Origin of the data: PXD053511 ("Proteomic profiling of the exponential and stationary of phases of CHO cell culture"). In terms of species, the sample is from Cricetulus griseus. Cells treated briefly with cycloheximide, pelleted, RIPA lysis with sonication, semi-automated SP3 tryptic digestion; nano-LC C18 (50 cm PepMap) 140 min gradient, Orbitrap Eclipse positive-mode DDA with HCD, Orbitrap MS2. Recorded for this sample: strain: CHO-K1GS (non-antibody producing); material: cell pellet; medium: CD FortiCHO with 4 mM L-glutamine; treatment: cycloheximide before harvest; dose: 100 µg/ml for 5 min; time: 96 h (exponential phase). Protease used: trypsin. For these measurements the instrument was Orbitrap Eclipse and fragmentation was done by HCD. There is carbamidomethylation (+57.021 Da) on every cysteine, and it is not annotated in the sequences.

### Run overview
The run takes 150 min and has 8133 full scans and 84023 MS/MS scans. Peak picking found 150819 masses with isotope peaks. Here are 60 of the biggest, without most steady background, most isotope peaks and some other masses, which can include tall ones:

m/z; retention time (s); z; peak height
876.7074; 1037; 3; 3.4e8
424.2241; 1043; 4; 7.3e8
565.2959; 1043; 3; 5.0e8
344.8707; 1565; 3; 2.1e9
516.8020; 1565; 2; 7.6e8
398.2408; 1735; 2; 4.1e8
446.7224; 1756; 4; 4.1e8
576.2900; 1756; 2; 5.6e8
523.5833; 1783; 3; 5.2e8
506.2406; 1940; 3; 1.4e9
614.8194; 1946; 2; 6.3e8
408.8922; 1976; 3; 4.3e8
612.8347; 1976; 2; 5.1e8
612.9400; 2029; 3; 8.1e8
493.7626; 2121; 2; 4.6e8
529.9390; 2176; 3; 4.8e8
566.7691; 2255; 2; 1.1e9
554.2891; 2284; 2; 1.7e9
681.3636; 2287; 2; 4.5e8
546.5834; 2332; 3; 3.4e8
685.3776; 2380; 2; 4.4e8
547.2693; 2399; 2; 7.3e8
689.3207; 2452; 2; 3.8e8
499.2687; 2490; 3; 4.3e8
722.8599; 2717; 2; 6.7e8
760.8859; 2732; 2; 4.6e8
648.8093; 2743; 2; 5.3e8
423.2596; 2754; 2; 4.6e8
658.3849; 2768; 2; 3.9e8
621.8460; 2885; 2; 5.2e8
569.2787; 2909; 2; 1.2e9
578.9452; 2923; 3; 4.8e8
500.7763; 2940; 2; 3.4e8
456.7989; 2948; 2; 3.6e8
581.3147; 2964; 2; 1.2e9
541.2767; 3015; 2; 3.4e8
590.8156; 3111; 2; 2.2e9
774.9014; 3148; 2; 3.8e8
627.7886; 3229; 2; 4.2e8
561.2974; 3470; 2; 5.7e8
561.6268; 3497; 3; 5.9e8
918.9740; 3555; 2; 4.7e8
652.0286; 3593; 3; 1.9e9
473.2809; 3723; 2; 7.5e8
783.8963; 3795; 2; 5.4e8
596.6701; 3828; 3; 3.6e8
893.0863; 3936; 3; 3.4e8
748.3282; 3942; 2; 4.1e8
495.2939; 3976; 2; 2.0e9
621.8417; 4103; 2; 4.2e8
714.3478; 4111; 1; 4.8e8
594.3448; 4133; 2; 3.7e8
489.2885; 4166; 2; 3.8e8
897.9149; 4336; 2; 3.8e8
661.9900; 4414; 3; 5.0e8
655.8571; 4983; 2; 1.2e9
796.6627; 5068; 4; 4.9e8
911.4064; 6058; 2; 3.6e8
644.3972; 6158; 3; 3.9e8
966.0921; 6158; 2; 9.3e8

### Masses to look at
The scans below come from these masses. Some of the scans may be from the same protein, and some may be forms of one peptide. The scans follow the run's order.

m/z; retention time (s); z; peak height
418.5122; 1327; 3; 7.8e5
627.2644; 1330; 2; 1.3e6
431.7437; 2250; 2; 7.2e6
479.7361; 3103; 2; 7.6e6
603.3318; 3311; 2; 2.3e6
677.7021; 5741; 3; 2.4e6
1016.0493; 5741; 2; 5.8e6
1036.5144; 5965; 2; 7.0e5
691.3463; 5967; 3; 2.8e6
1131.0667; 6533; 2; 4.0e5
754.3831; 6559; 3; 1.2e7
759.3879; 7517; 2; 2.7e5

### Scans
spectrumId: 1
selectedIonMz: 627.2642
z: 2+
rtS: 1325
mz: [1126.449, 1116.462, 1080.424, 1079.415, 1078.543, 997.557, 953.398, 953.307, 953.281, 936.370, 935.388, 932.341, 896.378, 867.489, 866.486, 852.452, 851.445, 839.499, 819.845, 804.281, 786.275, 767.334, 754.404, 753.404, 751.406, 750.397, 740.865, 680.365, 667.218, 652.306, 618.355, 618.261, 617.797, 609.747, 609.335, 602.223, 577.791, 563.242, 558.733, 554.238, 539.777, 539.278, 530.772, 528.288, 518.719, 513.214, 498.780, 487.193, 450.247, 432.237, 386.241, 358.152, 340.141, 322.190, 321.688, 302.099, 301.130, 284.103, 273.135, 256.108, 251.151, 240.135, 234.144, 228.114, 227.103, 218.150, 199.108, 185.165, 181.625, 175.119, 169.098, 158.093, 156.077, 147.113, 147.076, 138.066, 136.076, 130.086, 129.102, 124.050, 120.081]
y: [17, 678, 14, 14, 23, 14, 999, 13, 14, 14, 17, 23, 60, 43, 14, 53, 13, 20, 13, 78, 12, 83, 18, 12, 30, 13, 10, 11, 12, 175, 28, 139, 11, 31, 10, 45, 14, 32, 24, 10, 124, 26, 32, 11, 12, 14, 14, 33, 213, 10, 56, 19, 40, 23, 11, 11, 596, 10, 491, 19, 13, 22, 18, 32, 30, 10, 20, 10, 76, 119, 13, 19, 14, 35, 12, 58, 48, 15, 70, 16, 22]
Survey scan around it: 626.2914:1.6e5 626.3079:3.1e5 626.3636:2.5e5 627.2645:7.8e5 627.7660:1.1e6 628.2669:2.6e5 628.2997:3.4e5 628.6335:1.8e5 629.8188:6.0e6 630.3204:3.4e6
Assigned peaks: [(120.081, "immonium F"), (136.076, "immonium Y"), (158.093, "y1-NH3"), (175.119, "y1"), (273.135, "a2"), (301.130, "b2"), (302.099, "int. GED"), (322.190, "y2"), (340.141, "b3-H2O"), (358.152, "b3"), (432.237, "y3-H2O"), (450.247, "y3"), (487.193, "b4"), (558.733, "y9++"), (602.223, "b5"), (618.261, "precursor-H2O++"), (652.306, "y5"), (767.334, "y6"), (786.275, "b7-H2O"), (804.281, "b7"), (896.378, "y7"), (932.341, "b8"), (935.388, "y8-H2O"), (936.370, "y8-NH3"), (953.398, "y8"), (1079.415, "b9"), (1080.424, "b9 isotope"), (1116.462, "y9")]
Likeliest peptide: HYGEDSDQFR (confidence 99%)
From: Renin receptor (Atp6ap2, A0A9J7JZI9)

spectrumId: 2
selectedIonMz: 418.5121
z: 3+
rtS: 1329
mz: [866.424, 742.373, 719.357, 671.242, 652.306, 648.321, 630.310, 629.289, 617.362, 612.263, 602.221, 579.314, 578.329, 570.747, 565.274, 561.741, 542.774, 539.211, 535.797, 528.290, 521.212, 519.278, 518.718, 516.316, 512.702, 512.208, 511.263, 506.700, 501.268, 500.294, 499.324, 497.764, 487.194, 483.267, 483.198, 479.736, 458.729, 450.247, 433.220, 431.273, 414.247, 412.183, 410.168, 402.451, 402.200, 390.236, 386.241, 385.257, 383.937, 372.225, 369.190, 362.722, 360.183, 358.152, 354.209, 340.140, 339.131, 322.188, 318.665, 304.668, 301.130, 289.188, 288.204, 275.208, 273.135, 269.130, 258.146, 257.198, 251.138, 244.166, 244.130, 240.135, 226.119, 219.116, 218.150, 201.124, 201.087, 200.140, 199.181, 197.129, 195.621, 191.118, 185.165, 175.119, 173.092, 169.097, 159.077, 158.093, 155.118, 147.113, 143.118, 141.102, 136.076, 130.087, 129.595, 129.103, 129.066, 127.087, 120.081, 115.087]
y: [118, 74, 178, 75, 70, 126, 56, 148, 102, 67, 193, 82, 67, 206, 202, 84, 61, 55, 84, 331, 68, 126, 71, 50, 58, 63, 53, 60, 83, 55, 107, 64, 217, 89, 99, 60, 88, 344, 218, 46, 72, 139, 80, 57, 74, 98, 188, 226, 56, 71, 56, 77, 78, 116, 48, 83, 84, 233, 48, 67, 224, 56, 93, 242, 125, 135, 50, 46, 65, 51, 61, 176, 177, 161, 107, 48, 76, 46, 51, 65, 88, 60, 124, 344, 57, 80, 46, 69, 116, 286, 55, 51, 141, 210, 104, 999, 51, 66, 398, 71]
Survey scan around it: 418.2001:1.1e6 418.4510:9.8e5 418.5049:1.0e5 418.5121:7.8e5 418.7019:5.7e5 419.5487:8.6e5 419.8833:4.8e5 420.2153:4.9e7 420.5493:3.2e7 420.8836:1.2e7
Same neutral mass as scan 1, in a different charge state and at about the same time. Shared peaks include scan 1's b2, b3, b4, b5, y1, y2, y3 and y5.
Assigned peaks: [(120.081, "immonium F"), (136.076, "immonium Y"), (158.093, "y1-NH3"), (175.119, "y1"), (273.135, "a2"), (301.130, "b2"), (322.188, "y2"), (340.140, "b3-H2O"), (358.152, "b3"), (433.220, "y3-NH3"), (450.247, "y3"), (487.194, "b4"), (565.274, "y4"), (602.221, "b5"), (652.306, "y5"), (671.242, "b6-H2O")]
Likeliest peptide: HYGEDSDQFR (confidence 99%)
From: Renin receptor (Atp6ap2, A0A9J7JZI9)

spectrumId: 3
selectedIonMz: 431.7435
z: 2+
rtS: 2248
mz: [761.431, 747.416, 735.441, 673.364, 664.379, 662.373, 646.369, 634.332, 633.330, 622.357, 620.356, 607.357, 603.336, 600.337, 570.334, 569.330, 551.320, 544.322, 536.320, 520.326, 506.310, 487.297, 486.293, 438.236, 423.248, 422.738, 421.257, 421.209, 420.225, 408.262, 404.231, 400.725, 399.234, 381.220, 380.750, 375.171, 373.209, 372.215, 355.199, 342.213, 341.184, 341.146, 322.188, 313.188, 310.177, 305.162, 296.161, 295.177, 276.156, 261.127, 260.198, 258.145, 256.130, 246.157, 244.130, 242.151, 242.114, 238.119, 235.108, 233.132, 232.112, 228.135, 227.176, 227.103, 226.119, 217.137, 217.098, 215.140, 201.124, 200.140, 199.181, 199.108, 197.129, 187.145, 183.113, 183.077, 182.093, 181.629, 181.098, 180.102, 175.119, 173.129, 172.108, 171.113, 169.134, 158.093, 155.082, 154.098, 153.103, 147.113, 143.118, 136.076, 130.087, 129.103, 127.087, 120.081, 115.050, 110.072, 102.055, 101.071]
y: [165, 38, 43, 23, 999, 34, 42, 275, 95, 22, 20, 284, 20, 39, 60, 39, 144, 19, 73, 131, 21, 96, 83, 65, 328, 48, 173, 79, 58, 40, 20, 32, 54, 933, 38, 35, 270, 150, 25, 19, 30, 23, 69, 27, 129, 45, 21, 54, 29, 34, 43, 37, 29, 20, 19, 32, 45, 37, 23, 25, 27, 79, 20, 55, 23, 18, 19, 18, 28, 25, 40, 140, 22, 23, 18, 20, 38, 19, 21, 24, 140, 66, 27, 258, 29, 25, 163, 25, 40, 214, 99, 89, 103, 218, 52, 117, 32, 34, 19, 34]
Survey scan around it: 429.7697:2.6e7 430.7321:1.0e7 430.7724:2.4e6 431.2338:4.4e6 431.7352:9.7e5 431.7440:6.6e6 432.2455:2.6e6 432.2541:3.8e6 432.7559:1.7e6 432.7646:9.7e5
Assigned peaks: [(120.081, "immonium F"), (127.087, "int. PG-CO"), (155.082, "int. PG"), (158.093, "y1-NH3"), (171.113, "a2"), (175.119, "y1"), (181.098, "b2-H2O"), (199.108, "b2"), (226.119, "int. GSV-H2O"), (228.135, "a3"), (238.119, "b3-H2O"), (242.114, "int. PGS"), (244.130, "int. GSV"), (256.130, "b3"), (295.177, "y5-H2O++"), (305.162, "y2-NH3"), (322.188, "y2"), (341.184, "int. PGSV"), (372.215, "y7-H2O++"), (381.220, "y7++"), (404.231, "y3-NH3"), (421.257, "y3"), (422.738, "precursor-H2O++"), (520.326, "y4"), (607.357, "y5"), (646.369, "y6-H2O"), (664.379, "y6"), (761.431, "y7")]
Likeliest peptide: TPGSVVFR (confidence 99%)
From: Renin receptor (Atp6ap2, A0A9J7JZI9)
Another precursor seems to contribute: GGIM(ox)LPEK, charge 2, m/z 430.73; its peaks: b2 115.050, y1 147.113, y2 276.156, y3 373.209, b4 375.171, y4 486.293, y5 633.330

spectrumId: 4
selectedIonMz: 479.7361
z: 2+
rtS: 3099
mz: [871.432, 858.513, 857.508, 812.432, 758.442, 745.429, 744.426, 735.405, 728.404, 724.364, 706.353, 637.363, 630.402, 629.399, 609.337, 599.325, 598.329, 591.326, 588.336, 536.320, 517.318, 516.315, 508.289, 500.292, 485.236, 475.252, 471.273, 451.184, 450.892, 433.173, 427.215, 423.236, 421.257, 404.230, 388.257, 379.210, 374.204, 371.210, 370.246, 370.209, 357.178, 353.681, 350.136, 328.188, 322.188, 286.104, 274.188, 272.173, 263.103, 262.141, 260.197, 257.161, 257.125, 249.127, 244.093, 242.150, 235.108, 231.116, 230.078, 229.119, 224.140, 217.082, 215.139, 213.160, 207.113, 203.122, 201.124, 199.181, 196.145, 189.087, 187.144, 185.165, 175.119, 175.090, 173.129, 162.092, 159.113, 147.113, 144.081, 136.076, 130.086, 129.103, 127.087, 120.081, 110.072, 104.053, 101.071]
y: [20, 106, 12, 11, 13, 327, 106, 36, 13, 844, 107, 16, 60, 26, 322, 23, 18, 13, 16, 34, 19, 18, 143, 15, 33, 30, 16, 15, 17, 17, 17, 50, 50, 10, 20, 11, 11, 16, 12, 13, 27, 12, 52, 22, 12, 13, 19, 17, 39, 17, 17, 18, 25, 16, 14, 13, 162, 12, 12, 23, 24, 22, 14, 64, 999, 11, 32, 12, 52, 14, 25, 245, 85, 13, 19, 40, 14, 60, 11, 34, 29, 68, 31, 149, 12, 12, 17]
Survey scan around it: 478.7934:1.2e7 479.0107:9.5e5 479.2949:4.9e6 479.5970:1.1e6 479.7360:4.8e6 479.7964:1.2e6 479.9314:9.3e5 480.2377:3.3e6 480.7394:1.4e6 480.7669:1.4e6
Assigned peaks: [(120.081, "immonium F"), (175.119, "y1"), (189.087, "int. TS"), (207.113, "a2"), (217.082, "int. DT"), (235.108, "b2"), (257.161, "y2-NH3"), (263.103, "int. FD"), (274.188, "y2"), (350.136, "b3"), (353.681, "y6-H2O++"), (404.230, "y3-NH3"), (421.257, "y3"), (427.215, "y7-H2O++"), (433.173, "b4-H2O"), (451.184, "b4"), (508.289, "y4"), (591.326, "y5-H2O"), (609.337, "y5"), (706.353, "y6-H2O"), (724.364, "y6"), (871.432, "y7")]
Likeliest peptide: SFDTSFVR (confidence 99%)
From: Renin receptor (Atp6ap2, A0A9J7JZI9)
Another precursor seems to contribute: VLDLQQIK, charge 2, m/z 478.79; its peaks: y1 147.113, b2 213.160, y2 260.197, b3 328.188, y3 388.257, y4 516.315, y5 629.399, y6 744.426, y7 857.508

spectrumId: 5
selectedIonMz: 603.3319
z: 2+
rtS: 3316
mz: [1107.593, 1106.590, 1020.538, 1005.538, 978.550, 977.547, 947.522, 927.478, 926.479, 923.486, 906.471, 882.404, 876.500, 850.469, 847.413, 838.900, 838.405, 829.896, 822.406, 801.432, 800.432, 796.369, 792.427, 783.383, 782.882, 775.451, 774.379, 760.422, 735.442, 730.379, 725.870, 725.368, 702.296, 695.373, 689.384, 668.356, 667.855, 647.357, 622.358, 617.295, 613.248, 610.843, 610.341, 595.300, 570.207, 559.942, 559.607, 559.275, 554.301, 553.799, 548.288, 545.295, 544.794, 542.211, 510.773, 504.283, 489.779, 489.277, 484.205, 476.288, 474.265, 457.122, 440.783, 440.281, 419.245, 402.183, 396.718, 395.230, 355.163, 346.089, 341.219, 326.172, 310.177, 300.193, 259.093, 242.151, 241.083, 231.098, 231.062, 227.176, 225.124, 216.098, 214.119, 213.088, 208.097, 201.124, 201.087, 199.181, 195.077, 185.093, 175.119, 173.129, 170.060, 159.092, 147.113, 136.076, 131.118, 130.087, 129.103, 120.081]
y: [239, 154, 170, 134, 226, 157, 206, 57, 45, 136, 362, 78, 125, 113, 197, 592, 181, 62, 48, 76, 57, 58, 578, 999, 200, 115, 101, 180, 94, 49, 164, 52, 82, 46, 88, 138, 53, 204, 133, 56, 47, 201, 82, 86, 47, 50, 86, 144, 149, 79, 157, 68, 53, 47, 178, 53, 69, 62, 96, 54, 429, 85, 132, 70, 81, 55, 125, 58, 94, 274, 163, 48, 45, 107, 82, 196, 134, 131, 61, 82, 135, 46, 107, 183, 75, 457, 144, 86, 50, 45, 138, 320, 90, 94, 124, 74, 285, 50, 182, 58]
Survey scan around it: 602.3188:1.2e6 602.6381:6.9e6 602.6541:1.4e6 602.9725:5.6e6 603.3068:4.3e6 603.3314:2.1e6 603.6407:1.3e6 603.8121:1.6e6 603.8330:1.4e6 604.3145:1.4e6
Assigned peaks: [(120.081, "immonium F"), (129.103, "y1-H2O"), (130.087, "y1-NH3"), (147.113, "y1"), (173.129, "a2"), (201.124, "b2"), (300.193, "b3"), (395.230, "y3"), (396.718, "y7++"), (476.288, "y4-H2O"), (695.373, "y6"), (792.427, "y7"), (906.471, "y8"), (1005.538, "y9")]
Likeliest peptide: SLVNPSNVTFK (confidence 99%)
From: Transcription elongation factor A protein 1 (I79_013985, G3HSY5)
Another precursor seems to contribute: LQDDDIETTKVEMLR, charge 3, m/z 602.64; its peaks: y1 175.119, b2 242.151, y3 419.245, y4 548.288, y5 647.357, y6 775.451, y7 876.500, y8 977.547, y9 1106.590

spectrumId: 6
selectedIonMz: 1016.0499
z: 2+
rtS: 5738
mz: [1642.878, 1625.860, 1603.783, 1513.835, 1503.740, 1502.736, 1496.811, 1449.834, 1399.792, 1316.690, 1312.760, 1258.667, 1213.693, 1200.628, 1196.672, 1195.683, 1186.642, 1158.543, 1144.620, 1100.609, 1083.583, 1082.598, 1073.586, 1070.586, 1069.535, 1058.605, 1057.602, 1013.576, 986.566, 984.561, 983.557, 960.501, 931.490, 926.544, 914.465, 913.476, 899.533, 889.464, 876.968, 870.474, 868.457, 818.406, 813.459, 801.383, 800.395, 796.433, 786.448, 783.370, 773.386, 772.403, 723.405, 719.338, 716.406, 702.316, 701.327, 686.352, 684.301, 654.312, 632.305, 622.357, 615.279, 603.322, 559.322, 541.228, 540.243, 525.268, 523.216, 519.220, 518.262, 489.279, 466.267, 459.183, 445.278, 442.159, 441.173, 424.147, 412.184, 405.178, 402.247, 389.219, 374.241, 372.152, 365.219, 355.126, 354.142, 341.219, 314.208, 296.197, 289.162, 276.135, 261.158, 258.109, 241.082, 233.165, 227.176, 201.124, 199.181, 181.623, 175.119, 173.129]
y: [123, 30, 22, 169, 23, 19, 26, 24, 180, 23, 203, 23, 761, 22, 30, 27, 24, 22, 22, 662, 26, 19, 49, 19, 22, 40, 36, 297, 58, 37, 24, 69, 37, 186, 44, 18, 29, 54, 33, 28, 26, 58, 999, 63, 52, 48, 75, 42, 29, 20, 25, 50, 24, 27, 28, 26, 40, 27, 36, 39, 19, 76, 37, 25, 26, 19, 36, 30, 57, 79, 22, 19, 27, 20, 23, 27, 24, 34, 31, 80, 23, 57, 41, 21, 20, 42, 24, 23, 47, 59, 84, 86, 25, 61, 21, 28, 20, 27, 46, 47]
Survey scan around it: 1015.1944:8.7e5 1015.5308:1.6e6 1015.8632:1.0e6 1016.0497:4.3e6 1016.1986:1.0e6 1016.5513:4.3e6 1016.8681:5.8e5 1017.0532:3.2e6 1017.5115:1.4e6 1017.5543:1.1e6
Assigned peaks: [(175.119, "y1"), (233.165, "a2"), (258.109, "int. QE"), (261.158, "b2"), (276.135, "int. FQ"), (289.162, "y2"), (354.142, "int. QEN-H2O"), (372.152, "int. QEN"), (389.219, "b3"), (402.247, "y3"), (405.178, "int. FQE"), (459.183, "int. QENS"), (489.279, "y4"), (518.262, "b4"), (519.220, "int. FQEN"), (603.322, "y5"), (615.279, "b5-NH3"), (632.305, "b5"), (701.327, "b6-H2O"), (702.316, "b6-NH3"), (716.406, "y6"), (719.338, "b6"), (796.433, "y7-NH3"), (800.395, "b7-H2O"), (801.383, "b7-NH3"), (813.459, "y7"), (818.406, "b7"), (876.968, "y16-H2O++"), (913.476, "b8-H2O"), (914.465, "b8-NH3"), (926.544, "y8"), (931.490, "b8"), (1013.576, "y9"), (1082.598, "y10-H2O"), (1083.583, "y10-NH3"), (1100.609, "y10"), (1195.683, "y11-H2O"), (1196.672, "y11-NH3"), (1200.628, "b11-H2O"), (1213.693, "y11"), (1312.760, "y12"), (1399.792, "y13"), (1496.811, "y14-NH3"), (1513.835, "y14"), (1625.860, "y15-NH3"), (1642.878, "y15")]
Likeliest peptide: LFQENSVLSSLPLNSLNR (confidence 99%)
From: Renin receptor (Atp6ap2, A0A9J7JZI9)
Another precursor seems to contribute: TVPPAVTGVTFLSGGQSEEEASINLNAINK, charge 3, m/z 1015.19; its peaks: b2 201.124, y3 374.241, y4 445.278, b5 466.267, y5 559.322, b8 723.405, y7 786.448, y8 899.533, y9 986.566, y10 1057.602, b11 1070.586, y11 1186.642

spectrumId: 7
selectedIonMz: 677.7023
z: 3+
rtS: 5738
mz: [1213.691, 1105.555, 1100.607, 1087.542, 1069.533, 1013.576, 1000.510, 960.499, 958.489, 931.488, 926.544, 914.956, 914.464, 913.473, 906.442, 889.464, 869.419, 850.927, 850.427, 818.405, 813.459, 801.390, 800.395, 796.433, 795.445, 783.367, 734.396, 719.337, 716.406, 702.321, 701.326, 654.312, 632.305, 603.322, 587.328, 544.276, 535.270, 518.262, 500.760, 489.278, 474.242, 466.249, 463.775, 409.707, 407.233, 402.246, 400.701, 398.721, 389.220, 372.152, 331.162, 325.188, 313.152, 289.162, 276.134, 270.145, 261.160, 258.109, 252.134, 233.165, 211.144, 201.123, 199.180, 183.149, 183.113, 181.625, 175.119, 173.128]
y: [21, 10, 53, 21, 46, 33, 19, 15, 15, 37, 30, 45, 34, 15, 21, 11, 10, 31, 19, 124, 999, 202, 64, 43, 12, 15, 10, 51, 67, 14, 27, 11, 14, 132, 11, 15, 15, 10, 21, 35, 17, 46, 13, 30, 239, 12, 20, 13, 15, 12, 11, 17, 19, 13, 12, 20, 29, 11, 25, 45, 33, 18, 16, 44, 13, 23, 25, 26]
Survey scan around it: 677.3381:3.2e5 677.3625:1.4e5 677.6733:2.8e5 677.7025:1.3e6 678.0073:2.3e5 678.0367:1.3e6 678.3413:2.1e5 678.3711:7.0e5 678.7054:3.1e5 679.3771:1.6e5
The same neutral mass as scan 6, at another charge and at about the same time. Shared peaks include that scan's y4, y5, y6, y7, y8, y9, y10 and y11.
Assigned peaks: [(173.128, "int. LS-CO"), (175.119, "y1"), (183.113, "int. LS-H2O"), (183.149, "int. LP-CO"), (201.123, "int. LS"), (211.144, "int. LP"), (233.165, "a2"), (258.109, "int. QE"), (261.160, "b2"), (276.134, "int. FQ"), (289.162, "y2"), (325.188, "int. PLN"), (372.152, "int. QEN"), (389.220, "b3"), (398.721, "y7-NH3++"), (402.246, "y3"), (407.233, "y7++"), (463.775, "y8++"), (489.278, "y4"), (518.262, "b4"), (603.322, "y5"), (632.305, "b5"), (701.326, "b6-H2O"), (716.406, "y6"), (719.337, "b6"), (795.445, "y7-H2O"), (796.433, "y7-NH3"), (800.395, "b7-H2O"), (813.459, "y7"), (818.405, "b7"), (913.473, "b8-H2O"), (914.464, "b8-NH3"), (926.544, "y8"), (931.488, "b8"), (1000.510, "b9-H2O"), (1013.576, "y9"), (1087.542, "b10-H2O"), (1100.607, "y10"), (1105.555, "b10"), (1213.691, "y11")]
Likeliest peptide: LFQENSVLSSLPLNSLNR (confidence 99%)
From: Renin receptor (Atp6ap2, A0A9J7JZI9)

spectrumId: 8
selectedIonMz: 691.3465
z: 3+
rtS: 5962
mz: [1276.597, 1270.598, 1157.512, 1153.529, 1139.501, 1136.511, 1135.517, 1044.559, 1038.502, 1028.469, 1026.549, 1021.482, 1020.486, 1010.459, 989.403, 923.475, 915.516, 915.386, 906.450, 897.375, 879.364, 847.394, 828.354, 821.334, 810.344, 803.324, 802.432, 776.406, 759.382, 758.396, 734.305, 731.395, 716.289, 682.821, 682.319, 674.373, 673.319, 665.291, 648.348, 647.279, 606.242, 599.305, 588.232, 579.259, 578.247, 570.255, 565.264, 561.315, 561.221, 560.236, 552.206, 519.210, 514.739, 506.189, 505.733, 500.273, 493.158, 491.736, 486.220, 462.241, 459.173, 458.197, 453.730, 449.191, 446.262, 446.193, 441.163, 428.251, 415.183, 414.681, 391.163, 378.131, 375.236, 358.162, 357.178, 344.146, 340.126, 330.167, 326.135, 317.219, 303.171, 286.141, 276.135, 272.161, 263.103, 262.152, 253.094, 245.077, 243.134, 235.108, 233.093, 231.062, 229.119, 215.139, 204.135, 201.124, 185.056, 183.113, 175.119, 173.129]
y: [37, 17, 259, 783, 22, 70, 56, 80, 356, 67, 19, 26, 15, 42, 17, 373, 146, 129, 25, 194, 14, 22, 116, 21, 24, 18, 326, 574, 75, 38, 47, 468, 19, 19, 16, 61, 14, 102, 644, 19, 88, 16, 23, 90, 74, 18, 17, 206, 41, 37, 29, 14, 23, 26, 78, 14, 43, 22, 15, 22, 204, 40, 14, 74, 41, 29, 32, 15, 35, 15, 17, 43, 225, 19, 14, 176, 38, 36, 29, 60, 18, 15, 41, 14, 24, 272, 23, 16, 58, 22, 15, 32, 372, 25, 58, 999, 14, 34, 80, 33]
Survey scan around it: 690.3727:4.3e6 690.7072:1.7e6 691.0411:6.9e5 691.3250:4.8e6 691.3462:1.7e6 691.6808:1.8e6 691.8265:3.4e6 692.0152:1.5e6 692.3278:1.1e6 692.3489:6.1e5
Assigned peaks: [(204.135, "y2"), (253.094, "b2"), (286.141, "int. GLD"), (317.219, "y3"), (330.167, "int. SLE"), (340.126, "b3"), (357.178, "int. AGLD"), (358.162, "int. LDE"), (414.681, "b7++"), (415.183, "int. GLDE"), (428.251, "y4-H2O"), (446.262, "y4"), (449.191, "b8-H2O++"), (458.197, "b8++"), (505.733, "b9-H2O++"), (514.739, "b9++"), (552.206, "b5"), (570.255, "b10-H2O++"), (579.259, "b10++"), (647.279, "b6-H2O"), (665.291, "b6"), (674.373, "y6"), (731.395, "y7"), (802.432, "y8"), (810.344, "b7-H2O"), (828.354, "b7"), (897.375, "b8-H2O"), (915.386, "b8"), (915.516, "y9"), (1010.459, "b9-H2O"), (1026.549, "y10-H2O"), (1028.469, "b9"), (1044.559, "y10"), (1139.501, "b10-H2O"), (1157.512, "b10"), (1270.598, "b11")]
Likeliest peptide: DHSPDLYSLELAGLDELGK (confidence 99%)
From: Renin receptor (Atp6ap2, A0A9J7JZI9)
Another precursor seems to contribute: DLDDFQSWLSR, charge 2, m/z 691.33; its peaks: y1 175.119, b2 229.119, y2 262.152, b3 344.146, y3 375.236, b4 459.173, y4 561.315, b5 606.242, y5 648.348, b6 734.305, y6 776.406, b7 821.334, y7 923.475, y8 1038.502, y9 1153.529

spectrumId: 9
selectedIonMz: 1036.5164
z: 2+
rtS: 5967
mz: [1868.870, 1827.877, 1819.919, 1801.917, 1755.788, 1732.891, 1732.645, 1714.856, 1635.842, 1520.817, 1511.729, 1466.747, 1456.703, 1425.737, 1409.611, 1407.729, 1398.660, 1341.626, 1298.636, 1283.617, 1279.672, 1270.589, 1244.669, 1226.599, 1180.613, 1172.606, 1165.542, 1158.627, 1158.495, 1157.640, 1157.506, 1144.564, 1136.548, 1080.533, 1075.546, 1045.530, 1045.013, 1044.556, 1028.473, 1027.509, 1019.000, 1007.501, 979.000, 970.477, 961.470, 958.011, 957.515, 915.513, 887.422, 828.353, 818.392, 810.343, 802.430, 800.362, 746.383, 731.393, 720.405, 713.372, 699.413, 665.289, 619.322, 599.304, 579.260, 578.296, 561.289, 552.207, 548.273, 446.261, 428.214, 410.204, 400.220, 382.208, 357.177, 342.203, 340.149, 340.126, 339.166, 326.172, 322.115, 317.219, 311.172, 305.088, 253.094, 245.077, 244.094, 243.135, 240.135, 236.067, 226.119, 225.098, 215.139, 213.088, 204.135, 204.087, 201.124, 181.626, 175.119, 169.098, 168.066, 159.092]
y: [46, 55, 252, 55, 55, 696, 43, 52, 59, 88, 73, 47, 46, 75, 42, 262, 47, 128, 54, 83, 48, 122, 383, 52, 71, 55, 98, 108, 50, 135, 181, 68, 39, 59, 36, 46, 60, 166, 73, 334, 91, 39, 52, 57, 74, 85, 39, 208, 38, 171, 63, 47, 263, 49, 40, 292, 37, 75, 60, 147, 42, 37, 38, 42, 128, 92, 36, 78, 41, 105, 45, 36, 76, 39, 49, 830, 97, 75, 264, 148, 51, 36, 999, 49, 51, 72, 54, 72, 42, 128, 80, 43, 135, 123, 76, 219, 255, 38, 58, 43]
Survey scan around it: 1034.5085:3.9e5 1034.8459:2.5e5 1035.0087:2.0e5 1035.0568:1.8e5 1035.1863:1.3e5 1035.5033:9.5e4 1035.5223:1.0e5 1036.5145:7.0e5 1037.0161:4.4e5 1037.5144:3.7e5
Same neutral mass as scan 8, at another charge and at about the same time. Shared peaks include scan 8's b11, y2, y3, y4, y7, y8, y9 and y10.
Assigned peaks: [(201.124, "int. SL"), (204.135, "y2"), (213.088, "int. PD"), (215.139, "int. LE-CO"), (225.098, "a2"), (243.135, "int. LE"), (245.077, "int. DE"), (253.094, "b2"), (317.219, "y3"), (322.115, "b3-H2O"), (326.172, "int. PDL"), (340.126, "b3"), (357.177, "int. AGLD"), (446.261, "y4"), (552.207, "b5"), (561.289, "y5"), (579.260, "b10++"), (665.289, "b6"), (713.372, "y7-H2O"), (731.393, "y7"), (802.430, "y8"), (810.343, "b7-H2O"), (828.353, "b7"), (915.513, "y9"), (970.477, "y18-NH3++"), (979.000, "y18++"), (1027.509, "precursor-H2O++"), (1028.473, "b9"), (1044.556, "y10"), (1157.506, "b10"), (1157.640, "y11"), (1244.669, "y12"), (1270.589, "b11"), (1341.626, "b12"), (1398.660, "b13"), (1407.729, "y13"), (1511.729, "b14"), (1520.817, "y14"), (1635.842, "y15"), (1714.856, "y16-H2O"), (1732.891, "y16"), (1755.788, "b16"), (1801.917, "y17-H2O"), (1819.919, "y17"), (1868.870, "b17")]
Likeliest peptide: DHSPDLYSLELAGLDELGK (confidence 99%)
From: Renin receptor (Atp6ap2, A0A9J7JZI9)

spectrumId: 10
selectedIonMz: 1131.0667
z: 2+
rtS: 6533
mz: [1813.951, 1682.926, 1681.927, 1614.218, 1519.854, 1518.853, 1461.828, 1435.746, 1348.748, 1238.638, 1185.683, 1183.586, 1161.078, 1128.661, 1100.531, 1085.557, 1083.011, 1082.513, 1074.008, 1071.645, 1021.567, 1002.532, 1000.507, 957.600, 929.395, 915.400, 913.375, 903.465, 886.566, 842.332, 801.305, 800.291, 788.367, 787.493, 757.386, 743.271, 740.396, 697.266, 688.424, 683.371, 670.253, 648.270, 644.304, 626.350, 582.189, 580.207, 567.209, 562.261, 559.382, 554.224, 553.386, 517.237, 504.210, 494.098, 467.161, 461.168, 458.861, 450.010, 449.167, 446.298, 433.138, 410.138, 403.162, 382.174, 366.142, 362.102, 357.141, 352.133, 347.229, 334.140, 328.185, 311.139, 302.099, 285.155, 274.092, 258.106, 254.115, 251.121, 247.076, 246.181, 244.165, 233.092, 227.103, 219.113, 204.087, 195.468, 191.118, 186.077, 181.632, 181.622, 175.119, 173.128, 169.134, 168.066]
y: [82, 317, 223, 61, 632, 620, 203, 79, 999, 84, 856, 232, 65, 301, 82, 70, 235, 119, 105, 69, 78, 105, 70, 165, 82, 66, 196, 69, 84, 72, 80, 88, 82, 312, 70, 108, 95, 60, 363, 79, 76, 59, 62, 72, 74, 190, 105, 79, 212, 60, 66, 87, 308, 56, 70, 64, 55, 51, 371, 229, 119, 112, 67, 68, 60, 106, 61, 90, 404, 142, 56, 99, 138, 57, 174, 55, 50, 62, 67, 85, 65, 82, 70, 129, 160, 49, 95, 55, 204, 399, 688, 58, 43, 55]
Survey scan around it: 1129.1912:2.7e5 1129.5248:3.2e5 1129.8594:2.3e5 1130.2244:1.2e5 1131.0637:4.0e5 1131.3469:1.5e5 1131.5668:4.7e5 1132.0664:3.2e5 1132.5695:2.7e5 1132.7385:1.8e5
Assigned peaks: [(191.118, "a2"), (219.113, "b2"), (246.181, "y2"), (247.076, "int. DM"), (285.155, "int. NAV"), (302.099, "int. ADD"), (328.185, "int. VVE"), (334.140, "b3"), (347.229, "y3"), (352.133, "int. MYG"), (362.102, "int. DDM"), (410.138, "int. DMY"), (433.138, "int. ADDM"), (446.298, "y4"), (449.167, "b4"), (467.161, "int. DMYG"), (559.382, "y5"), (580.207, "b5"), (688.424, "y6"), (743.271, "b6"), (787.493, "y7"), (800.291, "b7"), (886.566, "y8"), (913.375, "b8"), (957.600, "y9"), (1071.645, "y10"), (1128.661, "y11"), (1185.683, "y12"), (1348.748, "y13"), (1461.828, "y14"), (1518.853, "y15"), (1519.854, "y15 isotope"), (1681.927, "y16"), (1682.926, "y16 isotope")]
Likeliest peptide: FADDMYGLYGGNAVVELVTVK (confidence 99%)
From: Renin receptor (Atp6ap2, A0A9J7JZI9)

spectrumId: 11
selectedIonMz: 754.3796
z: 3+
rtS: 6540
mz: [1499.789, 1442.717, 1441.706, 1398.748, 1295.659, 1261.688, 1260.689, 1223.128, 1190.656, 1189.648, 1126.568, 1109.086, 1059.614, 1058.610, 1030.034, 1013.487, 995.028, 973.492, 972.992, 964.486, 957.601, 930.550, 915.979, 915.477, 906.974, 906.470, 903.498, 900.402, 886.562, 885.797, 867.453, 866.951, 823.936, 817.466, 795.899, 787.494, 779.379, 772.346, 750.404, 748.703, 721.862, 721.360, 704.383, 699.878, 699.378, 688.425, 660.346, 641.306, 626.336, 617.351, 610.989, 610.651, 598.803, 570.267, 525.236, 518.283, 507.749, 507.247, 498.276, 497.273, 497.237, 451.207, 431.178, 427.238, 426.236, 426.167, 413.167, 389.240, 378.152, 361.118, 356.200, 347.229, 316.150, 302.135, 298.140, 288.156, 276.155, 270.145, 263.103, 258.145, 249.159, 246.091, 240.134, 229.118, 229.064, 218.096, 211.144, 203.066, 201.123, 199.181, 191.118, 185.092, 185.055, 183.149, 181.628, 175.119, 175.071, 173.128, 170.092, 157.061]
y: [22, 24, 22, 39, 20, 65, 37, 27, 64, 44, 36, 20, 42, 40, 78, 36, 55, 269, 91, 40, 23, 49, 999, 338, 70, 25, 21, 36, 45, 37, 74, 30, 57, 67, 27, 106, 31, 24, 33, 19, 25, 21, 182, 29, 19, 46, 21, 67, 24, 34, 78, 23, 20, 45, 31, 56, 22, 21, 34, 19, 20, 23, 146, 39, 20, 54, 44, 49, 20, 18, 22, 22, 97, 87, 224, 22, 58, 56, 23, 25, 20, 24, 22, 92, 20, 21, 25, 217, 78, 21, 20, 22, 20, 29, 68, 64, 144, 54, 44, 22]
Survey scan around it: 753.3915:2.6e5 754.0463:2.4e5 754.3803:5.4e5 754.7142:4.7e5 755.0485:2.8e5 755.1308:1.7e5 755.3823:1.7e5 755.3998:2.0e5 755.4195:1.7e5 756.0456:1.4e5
Assigned peaks: [(175.071, "a2"), (185.055, "b2-H2O"), (203.066, "b2"), (258.145, "y2-H2O"), (276.155, "y2"), (288.156, "a3"), (298.140, "b3-H2O"), (316.150, "b3"), (389.240, "y3"), (413.167, "b4-H2O"), (431.178, "b4"), (518.283, "y4"), (570.267, "int. PSFTH"), (617.351, "y5"), (641.306, "int. PSFTHA"), (699.378, "y12++"), (699.878, "y12++ isotope"), (704.383, "y6"), (817.466, "y7"), (866.951, "y15++"), (867.453, "y15++ isotope"), (906.470, "y16-H2O++"), (906.974, "y16-H2O++ isotope"), (915.477, "y16++"), (915.979, "y16++ isotope"), (930.550, "y8"), (964.486, "y17-NH3++"), (972.992, "y17++"), (973.492, "y17++ isotope"), (1058.610, "y9"), (1059.614, "y9 isotope"), (1189.648, "y10"), (1190.656, "y10 isotope"), (1260.689, "y11"), (1261.688, "y11 isotope")]
Likeliest peptide: DSLDPSFTHAMQLLSVEIEK picked at isotope +1 (confidence 90%)
From: KH domain-containing, RNA-binding, signal transduction-associated protein 1 (Khdrbs1, G3H953)

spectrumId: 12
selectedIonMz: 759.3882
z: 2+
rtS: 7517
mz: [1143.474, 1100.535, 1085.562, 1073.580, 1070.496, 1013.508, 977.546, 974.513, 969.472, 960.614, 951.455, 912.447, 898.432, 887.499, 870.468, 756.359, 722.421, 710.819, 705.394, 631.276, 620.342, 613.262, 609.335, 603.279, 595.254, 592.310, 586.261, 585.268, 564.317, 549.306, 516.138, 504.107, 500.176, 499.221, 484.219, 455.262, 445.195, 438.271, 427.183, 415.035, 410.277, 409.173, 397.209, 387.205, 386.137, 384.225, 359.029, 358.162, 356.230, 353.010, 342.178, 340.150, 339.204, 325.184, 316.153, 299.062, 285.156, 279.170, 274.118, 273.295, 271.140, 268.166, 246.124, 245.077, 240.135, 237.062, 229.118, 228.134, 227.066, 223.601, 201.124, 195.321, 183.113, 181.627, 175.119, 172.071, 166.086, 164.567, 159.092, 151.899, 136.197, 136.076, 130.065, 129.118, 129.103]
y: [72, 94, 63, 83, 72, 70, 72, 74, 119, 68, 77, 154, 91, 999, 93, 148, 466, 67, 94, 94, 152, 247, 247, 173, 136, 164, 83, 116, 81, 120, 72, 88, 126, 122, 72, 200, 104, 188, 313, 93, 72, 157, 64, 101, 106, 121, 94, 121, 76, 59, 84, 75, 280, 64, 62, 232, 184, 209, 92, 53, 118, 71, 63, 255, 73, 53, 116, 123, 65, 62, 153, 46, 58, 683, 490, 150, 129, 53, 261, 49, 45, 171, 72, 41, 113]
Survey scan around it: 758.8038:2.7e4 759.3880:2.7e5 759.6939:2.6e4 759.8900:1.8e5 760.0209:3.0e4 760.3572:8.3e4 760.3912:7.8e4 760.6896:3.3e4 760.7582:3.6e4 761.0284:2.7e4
Assigned peaks: [(159.092, "immonium W"), (166.086, "y1"), (227.066, "b2-H2O"), (228.134, "int. AVG"), (245.077, "b2"), (268.166, "int. PGL"), (271.140, "int. VGN"), (279.170, "y2"), (285.156, "int. GNL"), (316.153, "int. DLS"), (339.204, "int. PGLA"), (340.150, "b3-H2O"), (342.178, "int. AVGN"), (358.162, "b3"), (384.225, "int. VGNL"), (387.205, "int. LSW"), (427.183, "b4-H2O"), (438.271, "int. PGLAV"), (445.195, "b4"), (549.306, "y5"), (603.279, "a5"), (613.262, "b5-H2O"), (620.342, "y6"), (631.276, "b5"), (870.468, "y9-NH3"), (887.499, "y9"), (898.432, "b8"), (951.455, "b9-H2O"), (969.472, "b9"), (1073.580, "y10")]
Likeliest peptide: EDLSWPGLAVGNLF (confidence 99%)
From: Renin receptor (Atp6ap2, A0A9J7JZI9)

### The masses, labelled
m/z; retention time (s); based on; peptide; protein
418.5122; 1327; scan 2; HYGEDSDQFR; Atp6ap2
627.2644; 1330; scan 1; HYGEDSDQFR; Atp6ap2
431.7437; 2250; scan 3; TPGSVVFR; Atp6ap2
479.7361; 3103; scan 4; SFDTSFVR; Atp6ap2
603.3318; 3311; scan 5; SLVNPSNVTFK; Transcription elongation factor A protein 1 (G3HSY5)
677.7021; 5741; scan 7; LFQENSVLSSLPLNSLNR; Atp6ap2
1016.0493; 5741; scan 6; LFQENSVLSSLPLNSLNR; Atp6ap2
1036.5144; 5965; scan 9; DHSPDLYSLELAGLDELGK; Atp6ap2
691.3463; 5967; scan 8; DHSPDLYSLELAGLDELGK; Atp6ap2
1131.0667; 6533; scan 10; FADDMYGLYGGNAVVELVTVK; Atp6ap2
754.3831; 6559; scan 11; DSLDPSFTHAMQLLSVEIEK picked at isotope +1; Khdrbs1
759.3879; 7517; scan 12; EDLSWPGLAVGNLF; Atp6ap2

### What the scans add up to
- Scans 1, 2, 3, 4, 6, 7, 8, 9, 10 and 12: 7 peptides of Renin receptor (Atp6ap2, A0A9J7JZI9). These scans cover residues 25-32, 57-70, 159-176, 215-243 and 256-284 of its 358 residues.